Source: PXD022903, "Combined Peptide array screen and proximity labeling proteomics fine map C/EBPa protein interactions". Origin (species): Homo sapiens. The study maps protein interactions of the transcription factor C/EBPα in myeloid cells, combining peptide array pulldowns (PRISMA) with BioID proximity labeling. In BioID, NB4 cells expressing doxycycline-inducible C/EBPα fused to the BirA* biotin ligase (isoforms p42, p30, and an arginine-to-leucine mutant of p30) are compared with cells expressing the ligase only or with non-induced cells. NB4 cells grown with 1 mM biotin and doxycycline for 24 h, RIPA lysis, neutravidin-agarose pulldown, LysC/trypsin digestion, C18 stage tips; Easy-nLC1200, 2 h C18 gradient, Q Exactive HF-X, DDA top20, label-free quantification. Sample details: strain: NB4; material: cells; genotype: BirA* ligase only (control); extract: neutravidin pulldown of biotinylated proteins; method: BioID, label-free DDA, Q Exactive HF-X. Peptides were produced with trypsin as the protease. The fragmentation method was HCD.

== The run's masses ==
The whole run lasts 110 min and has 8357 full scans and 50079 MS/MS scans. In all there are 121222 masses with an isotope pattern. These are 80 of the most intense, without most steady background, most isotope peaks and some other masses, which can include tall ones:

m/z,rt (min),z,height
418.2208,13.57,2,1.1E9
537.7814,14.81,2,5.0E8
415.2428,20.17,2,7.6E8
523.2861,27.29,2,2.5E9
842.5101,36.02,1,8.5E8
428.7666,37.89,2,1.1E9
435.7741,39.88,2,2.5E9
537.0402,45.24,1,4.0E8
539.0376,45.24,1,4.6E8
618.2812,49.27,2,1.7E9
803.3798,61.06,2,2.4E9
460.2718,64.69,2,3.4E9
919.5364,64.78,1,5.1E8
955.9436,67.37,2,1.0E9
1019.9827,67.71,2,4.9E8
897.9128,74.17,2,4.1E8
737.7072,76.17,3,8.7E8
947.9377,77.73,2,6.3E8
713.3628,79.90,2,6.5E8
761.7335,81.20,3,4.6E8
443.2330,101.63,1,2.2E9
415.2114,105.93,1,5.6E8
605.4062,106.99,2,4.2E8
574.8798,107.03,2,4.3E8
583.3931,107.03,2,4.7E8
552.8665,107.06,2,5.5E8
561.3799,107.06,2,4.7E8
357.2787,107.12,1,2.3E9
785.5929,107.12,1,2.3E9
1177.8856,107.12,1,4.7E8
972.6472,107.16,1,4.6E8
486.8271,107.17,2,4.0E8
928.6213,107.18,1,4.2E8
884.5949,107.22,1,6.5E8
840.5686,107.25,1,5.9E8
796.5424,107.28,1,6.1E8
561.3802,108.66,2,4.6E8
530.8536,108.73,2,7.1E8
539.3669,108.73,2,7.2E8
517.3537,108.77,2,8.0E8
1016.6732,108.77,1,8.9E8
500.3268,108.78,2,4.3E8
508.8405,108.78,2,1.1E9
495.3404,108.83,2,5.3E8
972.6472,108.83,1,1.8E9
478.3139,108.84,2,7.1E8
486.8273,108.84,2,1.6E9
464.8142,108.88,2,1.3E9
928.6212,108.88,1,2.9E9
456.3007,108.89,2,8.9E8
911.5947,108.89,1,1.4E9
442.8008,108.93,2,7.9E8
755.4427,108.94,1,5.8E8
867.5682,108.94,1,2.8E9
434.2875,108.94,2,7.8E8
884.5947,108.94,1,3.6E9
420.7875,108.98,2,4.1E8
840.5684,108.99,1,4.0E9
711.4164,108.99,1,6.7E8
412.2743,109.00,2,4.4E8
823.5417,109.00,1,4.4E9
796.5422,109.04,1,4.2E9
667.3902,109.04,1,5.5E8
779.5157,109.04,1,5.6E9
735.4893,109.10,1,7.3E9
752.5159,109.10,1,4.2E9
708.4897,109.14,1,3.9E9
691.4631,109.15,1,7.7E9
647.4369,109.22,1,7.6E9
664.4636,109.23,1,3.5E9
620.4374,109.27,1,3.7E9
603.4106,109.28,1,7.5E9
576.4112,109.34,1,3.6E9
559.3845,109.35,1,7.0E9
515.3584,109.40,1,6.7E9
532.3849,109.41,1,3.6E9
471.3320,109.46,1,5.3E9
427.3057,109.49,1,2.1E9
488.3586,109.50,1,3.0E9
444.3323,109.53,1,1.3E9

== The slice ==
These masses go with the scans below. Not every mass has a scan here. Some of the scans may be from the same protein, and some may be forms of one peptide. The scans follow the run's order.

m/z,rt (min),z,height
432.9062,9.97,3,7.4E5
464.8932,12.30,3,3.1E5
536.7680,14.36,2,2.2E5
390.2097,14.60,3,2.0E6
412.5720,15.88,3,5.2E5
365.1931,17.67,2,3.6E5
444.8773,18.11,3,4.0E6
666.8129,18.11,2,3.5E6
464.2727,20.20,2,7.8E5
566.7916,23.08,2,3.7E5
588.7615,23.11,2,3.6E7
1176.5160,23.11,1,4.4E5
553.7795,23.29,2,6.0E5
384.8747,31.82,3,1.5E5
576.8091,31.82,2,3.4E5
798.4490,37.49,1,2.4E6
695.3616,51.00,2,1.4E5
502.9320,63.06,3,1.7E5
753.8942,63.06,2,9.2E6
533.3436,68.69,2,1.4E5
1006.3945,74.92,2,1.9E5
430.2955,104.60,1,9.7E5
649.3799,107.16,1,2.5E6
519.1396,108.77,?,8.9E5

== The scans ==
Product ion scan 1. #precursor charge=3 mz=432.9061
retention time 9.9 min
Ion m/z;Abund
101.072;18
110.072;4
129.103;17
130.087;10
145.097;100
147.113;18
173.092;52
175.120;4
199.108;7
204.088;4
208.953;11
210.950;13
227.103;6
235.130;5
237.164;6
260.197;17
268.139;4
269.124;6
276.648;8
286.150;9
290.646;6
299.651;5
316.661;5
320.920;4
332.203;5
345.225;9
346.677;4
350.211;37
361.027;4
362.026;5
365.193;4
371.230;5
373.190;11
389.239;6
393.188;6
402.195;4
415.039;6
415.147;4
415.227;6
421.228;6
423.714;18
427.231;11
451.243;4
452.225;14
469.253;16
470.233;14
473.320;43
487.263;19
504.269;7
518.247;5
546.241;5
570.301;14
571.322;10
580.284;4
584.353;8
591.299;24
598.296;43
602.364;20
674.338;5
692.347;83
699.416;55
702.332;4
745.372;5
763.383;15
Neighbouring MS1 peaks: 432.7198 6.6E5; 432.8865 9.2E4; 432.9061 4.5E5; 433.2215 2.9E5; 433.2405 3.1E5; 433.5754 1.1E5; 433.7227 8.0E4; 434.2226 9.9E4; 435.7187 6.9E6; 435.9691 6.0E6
Sequence: ERPSQPEGLRK, confident, 99%
Fragment assignments:
ion	m/z
y1 +K	147.113
y4 +GLR	473.320
y4(2+)	237.164
y5 +E	602.364
y6 +P	699.416
y6(2+)	350.211
b2 +ER	286.150
b4 +PS	470.233
b5 +Q	598.296
b5(2+)	299.651
y1-H2O	129.103
y1-NH3	130.087
y5-H2O	584.353
b2-H2O	268.139
b2-NH3	269.124
b3-H2O	365.193
b4-H2O	452.225
b5-H2O	580.284
b5-H2O(2+)	290.646
a5	570.301
p-NH3(3+)	427.231
int. RPSQ	469.253
imm(Q)	101.072

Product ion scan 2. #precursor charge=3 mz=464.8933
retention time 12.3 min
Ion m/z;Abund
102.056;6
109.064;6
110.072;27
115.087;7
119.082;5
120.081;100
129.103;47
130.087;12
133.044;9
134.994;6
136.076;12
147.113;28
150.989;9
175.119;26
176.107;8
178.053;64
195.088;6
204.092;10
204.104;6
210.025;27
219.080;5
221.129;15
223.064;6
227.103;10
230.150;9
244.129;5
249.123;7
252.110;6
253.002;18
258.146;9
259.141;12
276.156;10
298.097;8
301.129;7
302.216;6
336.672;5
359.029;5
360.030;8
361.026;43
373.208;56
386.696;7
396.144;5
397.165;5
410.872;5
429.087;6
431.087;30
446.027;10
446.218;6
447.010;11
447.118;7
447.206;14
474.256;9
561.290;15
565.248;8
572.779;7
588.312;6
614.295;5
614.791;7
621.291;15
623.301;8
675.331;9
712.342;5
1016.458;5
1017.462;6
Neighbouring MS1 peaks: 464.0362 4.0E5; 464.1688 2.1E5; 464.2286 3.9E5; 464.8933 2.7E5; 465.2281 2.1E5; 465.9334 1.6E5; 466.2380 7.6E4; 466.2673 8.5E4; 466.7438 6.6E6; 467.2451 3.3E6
Sequence: FTKDEPNSTPEK, confident, 99%
Fragment assignments:
ion	m/z
y1 +K	147.113
y2 +E	276.156
y3 +P	373.208
y4 +T	474.256
y5 +S	561.290
y6 +N	675.331
y7(2+) +P	386.696
y9 +DE	1016.458
y10(2+) +K	572.779
y11(2+) +T	623.301
b2 +FT	249.123
b5 +KDE	621.291
y1-H2O	129.103
y1-NH3	130.087
y2-H2O	258.146
y11-H2O(2+)	614.295
y11-NH3(2+)	614.791
a2	221.129
imm(E)	102.056
imm(F)	120.081
y9 isotope	1017.462

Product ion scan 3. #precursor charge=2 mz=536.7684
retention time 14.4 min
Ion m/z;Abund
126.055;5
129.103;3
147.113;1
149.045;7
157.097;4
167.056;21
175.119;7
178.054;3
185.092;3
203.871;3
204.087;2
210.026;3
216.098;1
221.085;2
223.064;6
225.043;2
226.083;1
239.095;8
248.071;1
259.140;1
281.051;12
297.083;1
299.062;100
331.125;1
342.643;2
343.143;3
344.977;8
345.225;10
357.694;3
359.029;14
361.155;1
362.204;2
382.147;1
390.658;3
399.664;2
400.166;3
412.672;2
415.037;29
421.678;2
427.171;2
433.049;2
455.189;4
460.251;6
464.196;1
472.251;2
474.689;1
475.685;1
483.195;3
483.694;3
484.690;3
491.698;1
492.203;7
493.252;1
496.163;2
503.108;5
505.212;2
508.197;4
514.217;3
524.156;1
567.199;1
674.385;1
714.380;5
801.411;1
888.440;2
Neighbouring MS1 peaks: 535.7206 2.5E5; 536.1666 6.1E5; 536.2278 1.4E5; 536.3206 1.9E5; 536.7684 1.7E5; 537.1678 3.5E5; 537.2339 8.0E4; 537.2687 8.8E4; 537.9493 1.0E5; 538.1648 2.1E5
Sequence: SPSSPELNNK, fairly confident, 90%
Fragment assignments:
ion	m/z
y1 +K	147.113
y6	714.380
y6(2+)	357.694
y7 +S	801.411
y8 +S	888.440
y9(2+) +P	493.252
b2 +SP	185.092
y1-H2O	129.103
a2	157.097

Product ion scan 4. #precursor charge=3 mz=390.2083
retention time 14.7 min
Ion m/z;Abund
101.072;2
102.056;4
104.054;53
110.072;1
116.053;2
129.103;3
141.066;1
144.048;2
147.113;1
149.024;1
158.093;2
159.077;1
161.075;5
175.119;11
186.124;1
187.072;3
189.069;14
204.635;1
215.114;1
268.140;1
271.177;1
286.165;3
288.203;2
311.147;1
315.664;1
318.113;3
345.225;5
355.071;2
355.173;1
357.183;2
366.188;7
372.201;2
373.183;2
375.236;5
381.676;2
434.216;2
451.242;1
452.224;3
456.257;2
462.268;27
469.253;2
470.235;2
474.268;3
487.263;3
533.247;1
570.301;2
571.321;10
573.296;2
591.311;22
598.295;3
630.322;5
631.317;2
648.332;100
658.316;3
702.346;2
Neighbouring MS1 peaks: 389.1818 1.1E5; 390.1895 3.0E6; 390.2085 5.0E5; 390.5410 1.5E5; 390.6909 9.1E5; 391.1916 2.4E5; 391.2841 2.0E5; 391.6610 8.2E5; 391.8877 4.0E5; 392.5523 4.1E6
Compared with scan 1, this peptide measures about 128.09 Da lighter. The peaks in common include that scan's b4 and b5. Shifted by that mass, divided by the ion's charge: scan 1's y4 to 345.225 (y3 here), y5 to 474.268 (y4 here), y6 to 571.321 (y5 here), y6(2+) to 286.165 (y5(2+) here).
Sequence: ERPSQPEGLR, confident, 98%
Fragment assignments:
ion	m/z
y1 +R	175.119
y2 +L	288.203
y3 +G	345.225
y4 +E	474.268
y5 +P	571.321
y5(2+)	286.165
b4	470.235
b5 +Q	598.295
y1-NH3	158.093
y2-NH3	271.177
y4-H2O	456.257
b2-H2O	268.140
b4-H2O	452.224
a1	102.056
a5	570.301
imm(Q)	101.072

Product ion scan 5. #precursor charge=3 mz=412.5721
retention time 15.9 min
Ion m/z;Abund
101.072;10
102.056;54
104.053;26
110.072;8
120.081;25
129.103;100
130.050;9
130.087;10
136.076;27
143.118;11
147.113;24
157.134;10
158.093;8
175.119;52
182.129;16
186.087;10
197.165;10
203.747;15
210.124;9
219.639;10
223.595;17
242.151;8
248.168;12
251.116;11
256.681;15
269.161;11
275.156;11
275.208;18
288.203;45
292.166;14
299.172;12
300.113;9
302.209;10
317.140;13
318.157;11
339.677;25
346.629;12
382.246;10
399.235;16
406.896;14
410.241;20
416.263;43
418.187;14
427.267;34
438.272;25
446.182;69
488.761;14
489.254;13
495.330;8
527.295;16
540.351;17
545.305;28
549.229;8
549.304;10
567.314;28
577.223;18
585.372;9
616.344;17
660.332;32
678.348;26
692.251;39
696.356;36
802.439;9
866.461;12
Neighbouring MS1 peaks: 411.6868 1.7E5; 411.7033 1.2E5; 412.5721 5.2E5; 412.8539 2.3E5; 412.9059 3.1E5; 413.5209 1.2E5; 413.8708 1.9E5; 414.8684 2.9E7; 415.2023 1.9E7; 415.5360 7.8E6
Sequence: KIQGIEEYKK, confident, 99%
Fragment assignments:
ion	m/z
y1 +K	147.113
y2 +K	275.208
y3 +Y	438.272
y3(2+)	219.639
y4 +E	567.314
y5 +E	696.356
y7 +GI	866.461
b4	427.267
b5 +I	540.351
b9(2+)	545.305
y1-H2O	129.103
y1-NH3	130.087
y4-H2O	549.304
y4-H2O(2+)	275.156
y5-H2O	678.348
y5-H2O(2+)	339.677
y8-H2O(2+)	488.761
y8-NH3(2+)	489.254
b4-NH3	410.241
p-NH3(3+)	406.896
int. IQG	299.172
imm(Q)	101.072
imm(E)	102.056
imm(Y)	136.076
Likely co-fragmented peptide: C(+57.02)REMDEQIR/3 at m/z 412.85, with y1 175.119, y2 288.203, b2 317.140, y3 416.263, b3 446.182, b4 577.223, y5 660.332, b5 692.251

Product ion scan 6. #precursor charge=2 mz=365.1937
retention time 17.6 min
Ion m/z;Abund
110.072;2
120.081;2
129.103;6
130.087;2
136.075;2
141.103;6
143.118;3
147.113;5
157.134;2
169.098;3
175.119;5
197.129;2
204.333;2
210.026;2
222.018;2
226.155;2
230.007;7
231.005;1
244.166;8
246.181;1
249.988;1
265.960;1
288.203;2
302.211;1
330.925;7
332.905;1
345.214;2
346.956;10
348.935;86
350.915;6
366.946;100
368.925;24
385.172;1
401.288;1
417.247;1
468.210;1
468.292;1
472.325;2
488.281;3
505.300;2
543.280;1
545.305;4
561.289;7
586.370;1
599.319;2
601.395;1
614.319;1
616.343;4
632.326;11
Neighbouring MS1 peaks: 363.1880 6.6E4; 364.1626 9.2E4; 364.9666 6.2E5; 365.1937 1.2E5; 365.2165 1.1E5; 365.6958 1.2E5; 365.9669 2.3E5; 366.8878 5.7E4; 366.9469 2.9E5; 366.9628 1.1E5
Sequence: PASETPK, fairly confident, 85%
Fragment assignments:
ion	m/z
y1 +K	147.113
y2 +P	244.166
y3 +T	345.214
y5 +SE	561.289
y6 +A	632.326
b2 +PA	169.098
b4 +SE	385.172
y1-H2O	129.103
y1-NH3	130.087
y2-H2O	226.155
y5-H2O	543.280
y6-H2O	614.319
b5-H2O	468.210
a2	141.103

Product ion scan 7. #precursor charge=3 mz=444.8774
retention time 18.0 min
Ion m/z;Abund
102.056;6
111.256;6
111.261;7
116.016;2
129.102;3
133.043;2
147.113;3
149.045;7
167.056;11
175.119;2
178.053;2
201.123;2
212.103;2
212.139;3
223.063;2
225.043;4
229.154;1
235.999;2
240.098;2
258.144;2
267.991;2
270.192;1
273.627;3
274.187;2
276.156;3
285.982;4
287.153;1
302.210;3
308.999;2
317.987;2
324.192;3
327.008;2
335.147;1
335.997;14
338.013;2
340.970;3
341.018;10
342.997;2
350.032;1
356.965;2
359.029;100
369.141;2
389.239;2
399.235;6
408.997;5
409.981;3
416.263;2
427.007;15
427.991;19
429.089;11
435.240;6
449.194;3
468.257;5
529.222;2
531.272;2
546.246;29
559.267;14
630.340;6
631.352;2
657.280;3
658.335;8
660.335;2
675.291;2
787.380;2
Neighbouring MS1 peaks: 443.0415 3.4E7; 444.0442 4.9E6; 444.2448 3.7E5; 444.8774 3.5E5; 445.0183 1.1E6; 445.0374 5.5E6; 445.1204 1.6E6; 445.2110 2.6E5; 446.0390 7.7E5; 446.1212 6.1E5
Sequence: RLEC(+57.02)VEPNC(+57.02)R, confident, 99%
Fragment assignments:
ion	m/z
y1 +R	175.119
y2 +C(+57.02)	335.147
y3 +N	449.194
y4 +P	546.246
y4(2+)	273.627
y5 +E	675.291
b2 +RL	270.192
b3 +E	399.235
b4 +C(+57.02)	559.267
b5 +V	658.335
b6 +E	787.380
y4-NH3	529.222
y5-H2O	657.280
a4	531.272
a5	630.340
imm(E)	102.056
imm(C(cam))	133.043

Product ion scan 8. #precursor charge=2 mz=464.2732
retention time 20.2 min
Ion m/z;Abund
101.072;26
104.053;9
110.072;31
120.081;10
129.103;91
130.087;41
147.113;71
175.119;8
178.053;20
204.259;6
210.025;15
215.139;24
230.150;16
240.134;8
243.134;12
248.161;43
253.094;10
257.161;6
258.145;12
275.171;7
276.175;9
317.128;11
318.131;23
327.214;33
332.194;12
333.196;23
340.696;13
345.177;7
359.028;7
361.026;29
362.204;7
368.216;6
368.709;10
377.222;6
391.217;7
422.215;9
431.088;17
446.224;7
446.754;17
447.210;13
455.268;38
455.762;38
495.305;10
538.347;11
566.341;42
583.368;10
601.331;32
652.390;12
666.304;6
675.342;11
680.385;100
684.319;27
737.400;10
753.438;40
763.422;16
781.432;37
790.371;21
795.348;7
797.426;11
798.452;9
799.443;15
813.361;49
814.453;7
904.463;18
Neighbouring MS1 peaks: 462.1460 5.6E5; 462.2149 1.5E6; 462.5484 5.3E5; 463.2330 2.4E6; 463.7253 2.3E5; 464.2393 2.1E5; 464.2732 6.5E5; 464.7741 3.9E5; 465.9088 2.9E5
Sequence: LGRPAANTK, confident, 99%
Fragment assignments:
ion	m/z
y1 +K	147.113
y2 +T	248.161
y3 +N	362.204
y6 +PAA	601.331
y8 +GR	814.453
b3 +LGR	327.214
b5 +PA	495.305
b6 +A	566.341
b7 +N	680.385
b7(2+)	340.696
b8 +T	781.432
b8(2+)	391.217
y1-H2O	129.103
y1-NH3	130.087
y2-H2O	230.150
y3-NH3	345.177
y8-NH3	797.426
b8-H2O	763.422
a6	538.347
a7	652.390
a8	753.438
p-H2O(2+)	455.268
p-NH3(2+)	455.762
int. PAA	240.134

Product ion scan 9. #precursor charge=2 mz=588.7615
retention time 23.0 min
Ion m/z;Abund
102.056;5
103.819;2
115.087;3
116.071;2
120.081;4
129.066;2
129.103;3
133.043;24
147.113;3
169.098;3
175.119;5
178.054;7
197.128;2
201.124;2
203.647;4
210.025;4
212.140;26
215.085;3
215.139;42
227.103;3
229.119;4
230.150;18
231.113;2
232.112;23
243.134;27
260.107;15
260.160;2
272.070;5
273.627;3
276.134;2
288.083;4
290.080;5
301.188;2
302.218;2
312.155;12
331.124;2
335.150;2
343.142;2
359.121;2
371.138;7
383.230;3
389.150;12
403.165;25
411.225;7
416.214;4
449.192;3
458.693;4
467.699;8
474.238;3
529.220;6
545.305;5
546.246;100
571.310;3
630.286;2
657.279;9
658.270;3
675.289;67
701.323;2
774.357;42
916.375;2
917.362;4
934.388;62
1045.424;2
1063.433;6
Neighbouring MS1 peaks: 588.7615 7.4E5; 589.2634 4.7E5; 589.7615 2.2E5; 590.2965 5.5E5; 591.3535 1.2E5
Against scan 7, the neutral mass is about 156.10 Da lighter. The peaks in common include scan 7's y1, y2, y3, y4, y4(2+) and y5. Shifted by that mass: scan 7's b3 to 243.134 (b2 here), b4 to 403.165 (b3 here).
Sequence: LEC(+57.02)VEPNC(+57.02)R, confident, 99%
Fragment assignments:
ion	m/z
y1 +R	175.119
y2 +C(+57.02)	335.150
y3 +N	449.192
y4 +P	546.246
y4(2+)	273.627
y5 +E	675.289
y6 +V	774.357
y7 +C(+57.02)	934.388
y7(2+)	467.699
y8 +E	1063.433
b2 +LE	243.134
b3 +C(+57.02)	403.165
y4-NH3	529.220
y5-H2O	657.279
y7-H2O	916.375
y7-NH3	917.362
y7-H2O(2+)	458.693
y8-H2O	1045.424
a2	215.139
int. VE-CO	201.124
int. EP	227.103
int. VE	229.119
int. C(+57.02)V-CO	232.112
int. C(+57.02)V	260.107
int. EC(+57.02)-H2O	272.070
int. EC(+57.02)	290.080
int. EC(+57.02)V-H2O	371.138
int. EC(+57.02)V	389.150
imm(E)	102.056
imm(C(cam))	133.043

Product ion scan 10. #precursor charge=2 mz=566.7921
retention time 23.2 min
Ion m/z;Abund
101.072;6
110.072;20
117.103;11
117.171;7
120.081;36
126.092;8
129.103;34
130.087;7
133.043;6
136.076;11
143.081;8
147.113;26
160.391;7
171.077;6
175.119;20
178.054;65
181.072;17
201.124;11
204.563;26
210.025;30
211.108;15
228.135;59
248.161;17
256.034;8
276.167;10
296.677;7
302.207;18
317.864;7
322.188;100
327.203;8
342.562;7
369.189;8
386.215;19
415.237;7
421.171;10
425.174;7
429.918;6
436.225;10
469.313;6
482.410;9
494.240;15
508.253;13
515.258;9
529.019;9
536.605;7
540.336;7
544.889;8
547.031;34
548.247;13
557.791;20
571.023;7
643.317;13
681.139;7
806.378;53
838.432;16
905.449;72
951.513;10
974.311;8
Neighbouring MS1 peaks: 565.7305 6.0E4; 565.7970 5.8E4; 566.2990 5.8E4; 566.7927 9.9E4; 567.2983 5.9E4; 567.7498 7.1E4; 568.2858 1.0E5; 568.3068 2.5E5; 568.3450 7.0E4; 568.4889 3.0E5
Sequence: VQVYQEPNR, confident, 99%
Fragment assignments:
ion	m/z
y1 +R	175.119
y3 +PN	386.215
y4 +E	515.258
y5 +Q	643.317
y6 +Y	806.378
y7 +V	905.449
b2 +VQ	228.135
b3 +V	327.203
y3-NH3	369.189
y8-H2O(2+)	508.253
b2-NH3	211.108
p-H2O(2+)	557.791
int. YQE	421.171
imm(Q)	101.072
imm(Y)	136.076

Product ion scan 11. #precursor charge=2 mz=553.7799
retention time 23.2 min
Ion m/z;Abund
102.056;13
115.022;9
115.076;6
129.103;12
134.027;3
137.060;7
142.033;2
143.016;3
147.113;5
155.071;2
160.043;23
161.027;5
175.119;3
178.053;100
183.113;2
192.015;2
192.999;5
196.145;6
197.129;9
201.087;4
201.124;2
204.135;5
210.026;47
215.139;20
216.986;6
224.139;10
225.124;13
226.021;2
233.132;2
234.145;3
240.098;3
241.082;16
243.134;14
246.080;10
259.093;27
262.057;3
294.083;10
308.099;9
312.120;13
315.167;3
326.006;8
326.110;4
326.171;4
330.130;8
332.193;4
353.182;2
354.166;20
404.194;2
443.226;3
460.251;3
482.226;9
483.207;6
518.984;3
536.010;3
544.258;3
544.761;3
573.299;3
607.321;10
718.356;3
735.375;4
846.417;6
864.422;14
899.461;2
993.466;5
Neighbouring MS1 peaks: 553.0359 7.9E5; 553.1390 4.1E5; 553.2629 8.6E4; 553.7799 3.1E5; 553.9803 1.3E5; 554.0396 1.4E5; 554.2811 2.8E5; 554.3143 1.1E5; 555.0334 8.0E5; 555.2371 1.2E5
Sequence: LEEQFQQGK, confident, 99%
Fragment assignments:
ion	m/z
y1 +K	147.113
y2 +G	204.135
y3 +Q	332.193
y4 +Q	460.251
y5 +F	607.321
y6 +Q	735.375
y7 +E	864.422
y8 +E	993.466
b2 +LE	243.134
y1-H2O	129.103
y3-NH3	315.167
y4-NH3	443.226
y6-NH3	718.356
y7-H2O	846.417
b2-H2O	225.124
b3-H2O	354.166
b4-H2O	482.226
b4-NH3	483.207
a2	215.139
int. QFQ	404.194
imm(E)	102.056

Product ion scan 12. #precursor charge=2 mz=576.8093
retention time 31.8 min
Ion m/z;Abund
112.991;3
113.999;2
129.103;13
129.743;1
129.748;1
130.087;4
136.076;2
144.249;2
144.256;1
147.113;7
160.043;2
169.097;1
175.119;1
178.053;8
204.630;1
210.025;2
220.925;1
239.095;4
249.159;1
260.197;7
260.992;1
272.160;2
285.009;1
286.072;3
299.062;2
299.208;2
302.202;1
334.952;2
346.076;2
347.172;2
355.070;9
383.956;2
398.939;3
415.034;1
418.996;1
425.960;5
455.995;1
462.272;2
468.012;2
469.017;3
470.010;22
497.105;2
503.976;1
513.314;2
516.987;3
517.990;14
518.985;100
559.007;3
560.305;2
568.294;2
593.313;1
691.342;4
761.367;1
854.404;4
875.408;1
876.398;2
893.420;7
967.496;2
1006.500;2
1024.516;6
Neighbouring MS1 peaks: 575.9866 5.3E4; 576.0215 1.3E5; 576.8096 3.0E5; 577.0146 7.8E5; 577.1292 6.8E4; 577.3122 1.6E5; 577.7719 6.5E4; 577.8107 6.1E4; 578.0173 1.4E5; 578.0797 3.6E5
Sequence: KGLYMANDLK, confident, 99%
Fragment assignments:
ion	m/z
y1 +K	147.113
y2 +L	260.197
y5 +AND	560.305
y6 +M	691.342
y7 +Y	854.404
y8 +L	967.496
y9 +G	1024.516
b3 +KGL	299.208
b4 +Y	462.272
b5 +M	593.313
b8 +AND	893.420
b9 +L	1006.500
y1-H2O	129.103
y1-NH3	130.087
b2-NH3	169.097
b7-NH3	761.367
b8-H2O	875.408
b8-NH3	876.398
p-NH3(2+)	568.294
imm(Y)	136.076

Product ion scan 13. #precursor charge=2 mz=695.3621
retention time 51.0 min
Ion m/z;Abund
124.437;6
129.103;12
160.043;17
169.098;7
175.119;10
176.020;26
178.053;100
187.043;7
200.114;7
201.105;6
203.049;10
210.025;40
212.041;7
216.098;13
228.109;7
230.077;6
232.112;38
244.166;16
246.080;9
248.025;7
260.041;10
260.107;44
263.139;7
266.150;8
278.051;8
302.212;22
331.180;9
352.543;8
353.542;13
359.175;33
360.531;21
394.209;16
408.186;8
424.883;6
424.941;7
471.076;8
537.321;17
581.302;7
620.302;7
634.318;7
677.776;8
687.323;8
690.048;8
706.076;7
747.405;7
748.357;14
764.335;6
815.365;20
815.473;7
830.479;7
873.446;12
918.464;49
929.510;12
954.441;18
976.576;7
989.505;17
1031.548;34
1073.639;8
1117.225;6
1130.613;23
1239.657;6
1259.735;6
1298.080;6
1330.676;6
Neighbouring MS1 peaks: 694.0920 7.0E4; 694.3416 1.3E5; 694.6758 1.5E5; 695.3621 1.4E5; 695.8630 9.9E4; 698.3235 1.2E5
Sequence: C(+57.02)VVIGLQSTGEAR, confident, 99%
Fragment assignments:
ion	m/z
y1 +R	175.119
y6	620.302
y7 +Q	748.357
y9 +GL	918.464
y10 +I	1031.548
y11 +V	1130.613
b2 +C(+57.02)V	260.107
b3 +V	359.175
a2	232.112
a3	331.180

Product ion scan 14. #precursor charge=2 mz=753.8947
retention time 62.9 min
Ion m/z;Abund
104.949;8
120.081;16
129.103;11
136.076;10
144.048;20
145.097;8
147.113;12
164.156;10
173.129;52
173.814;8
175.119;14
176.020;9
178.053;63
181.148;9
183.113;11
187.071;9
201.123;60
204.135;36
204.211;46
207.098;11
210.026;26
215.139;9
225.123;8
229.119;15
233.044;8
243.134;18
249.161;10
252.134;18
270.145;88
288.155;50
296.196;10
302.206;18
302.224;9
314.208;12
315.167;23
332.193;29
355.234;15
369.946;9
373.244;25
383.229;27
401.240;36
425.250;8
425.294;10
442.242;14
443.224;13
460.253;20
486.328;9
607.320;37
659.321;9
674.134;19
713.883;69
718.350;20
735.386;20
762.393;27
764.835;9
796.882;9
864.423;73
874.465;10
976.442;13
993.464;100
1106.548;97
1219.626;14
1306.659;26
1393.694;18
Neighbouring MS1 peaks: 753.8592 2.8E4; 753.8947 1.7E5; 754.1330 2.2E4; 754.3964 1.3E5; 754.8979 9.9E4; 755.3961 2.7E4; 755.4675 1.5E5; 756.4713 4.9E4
Against scan 11, the neutral mass is about 400.23 Da heavier. The peaks in common include that scan's y1, y2, y3, y4, y5, y6, y7 and y8.
Sequence: ISSLLEEQFQQGK, confident, 99%
Fragment assignments:
ion	m/z
y1 +K	147.113
y2 +G	204.135
y3 +Q	332.193
y4 +Q	460.253
y5 +F	607.320
y6 +Q	735.386
y7 +E	864.423
y8 +E	993.464
y9 +L	1106.548
y10 +L	1219.626
y11 +S	1306.659
y12 +S	1393.694
b2 +IS	201.123
b3 +S	288.155
b4 +L	401.240
y1-H2O	129.103
y3-NH3	315.167
y4-H2O	442.242
y4-NH3	443.224
y6-NH3	718.350
y8-NH3	976.442
b2-H2O	183.113
b3-H2O	270.145
b4-H2O	383.229
a2	173.129
a4	373.244
int. LE-CO	215.139
int. LE-H2O	225.123
int. LE	243.134
int. SLL-H2O	296.196
int. SLL	314.208
imm(F)	120.081

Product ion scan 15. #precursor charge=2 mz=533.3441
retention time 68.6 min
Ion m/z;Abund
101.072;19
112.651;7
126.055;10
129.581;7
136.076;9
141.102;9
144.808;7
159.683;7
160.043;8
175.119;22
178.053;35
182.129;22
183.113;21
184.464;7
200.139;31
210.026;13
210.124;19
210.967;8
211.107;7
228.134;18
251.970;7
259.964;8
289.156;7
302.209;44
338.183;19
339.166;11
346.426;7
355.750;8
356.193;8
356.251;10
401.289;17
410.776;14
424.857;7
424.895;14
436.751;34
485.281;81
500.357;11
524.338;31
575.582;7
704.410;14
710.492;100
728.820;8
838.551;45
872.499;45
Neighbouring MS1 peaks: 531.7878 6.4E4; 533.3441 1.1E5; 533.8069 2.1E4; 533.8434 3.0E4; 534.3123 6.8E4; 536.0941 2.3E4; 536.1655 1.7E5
Sequence: QVQPLVLLR, confident, 99%
Fragment assignments:
ion	m/z
y1 +R	175.119
y3 +LL	401.289
y4 +V	500.357
y6 +PL	710.492
y6(2+)	355.750
y7 +Q	838.551
b2 +QV	228.134
b3 +Q	356.193
b2-H2O	210.124
b2-NH3	211.107
b3-H2O	338.183
b3-NH3	339.166
a1	101.072
a2	200.139
p-H2O(2+)	524.338

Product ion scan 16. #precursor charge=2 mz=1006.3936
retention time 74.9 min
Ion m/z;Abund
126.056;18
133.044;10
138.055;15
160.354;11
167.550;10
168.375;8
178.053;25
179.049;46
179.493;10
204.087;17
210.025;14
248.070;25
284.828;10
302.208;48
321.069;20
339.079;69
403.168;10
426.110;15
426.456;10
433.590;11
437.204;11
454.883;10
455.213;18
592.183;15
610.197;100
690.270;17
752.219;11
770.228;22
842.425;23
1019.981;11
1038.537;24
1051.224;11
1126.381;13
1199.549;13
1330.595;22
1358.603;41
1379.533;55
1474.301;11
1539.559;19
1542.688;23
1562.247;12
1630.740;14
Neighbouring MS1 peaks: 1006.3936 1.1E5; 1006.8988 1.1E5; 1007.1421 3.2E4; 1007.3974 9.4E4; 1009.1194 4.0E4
Sequence: unknown

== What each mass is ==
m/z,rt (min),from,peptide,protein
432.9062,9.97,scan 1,ERPSQPEGLRK,EIF4G1
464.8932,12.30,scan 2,FTKDEPNSTPEK,RSL1D1
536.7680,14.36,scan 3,SPSSPELNNK,SRRM2
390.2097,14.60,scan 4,ERPSQPEGLR,EIF4G1
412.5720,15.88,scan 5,KIQGIEEYKK,DYNC1LI1
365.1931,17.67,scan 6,PASETPK,RSL1D1
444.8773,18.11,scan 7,RLEC(+57.02)VEPNC(+57.02)R,RPL36A (or a close relative)
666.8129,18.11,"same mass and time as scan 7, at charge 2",RLEC(+57.02)VEPNC(+57.02)R,RPL36A (or a close relative)
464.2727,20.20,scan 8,LGRPAANTK,RPS8
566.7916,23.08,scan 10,VQVYQEPNR,PRPSAP2
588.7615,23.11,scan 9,LEC(+57.02)VEPNC(+57.02)R,RPL36A (or a close relative)
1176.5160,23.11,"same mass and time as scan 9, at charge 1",LEC(+57.02)VEPNC(+57.02)R,RPL36A (or a close relative)
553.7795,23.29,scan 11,LEEQFQQGK,RPS8
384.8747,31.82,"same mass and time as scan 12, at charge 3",KGLYMANDLK,GSTK1
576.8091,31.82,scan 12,KGLYMANDLK,GSTK1
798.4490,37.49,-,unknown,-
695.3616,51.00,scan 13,C(+57.02)VVIGLQSTGEAR,SBNO1 (or a close relative)
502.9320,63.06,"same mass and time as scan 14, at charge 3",ISSLLEEQFQQGK,RPS8
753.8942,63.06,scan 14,ISSLLEEQFQQGK,RPS8
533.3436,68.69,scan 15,QVQPLVLLR,SIN3B
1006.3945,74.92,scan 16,unknown,-
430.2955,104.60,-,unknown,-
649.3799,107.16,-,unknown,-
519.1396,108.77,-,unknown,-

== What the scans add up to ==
- Scans 1 and 4: 2 peptides of Eukaryotic translation initiation factor 4 gamma 1 (EIF4G1, Q04637). These scans cover residues 1196-1206 of its 1599 residues.
- Scans 2 and 6: 2 peptides of Ribosomal L1 domain-containing protein 1 (RSL1D1, O76021). These scans cover residues 98-109 and 411-417 of its 490 residues.
- Scans 7 and 9: 2 peptides of Large ribosomal subunit protein eL42 (RPL36A, P83881). These scans cover residues 69-78 of its 106 residues. Each could also come from a close relative.
- Scans 8, 11 and 14: 3 peptides of Small ribosomal subunit protein eS8 (RPS8, P62241). These scans cover residues 29-37 and 158-170 of its 208 residues.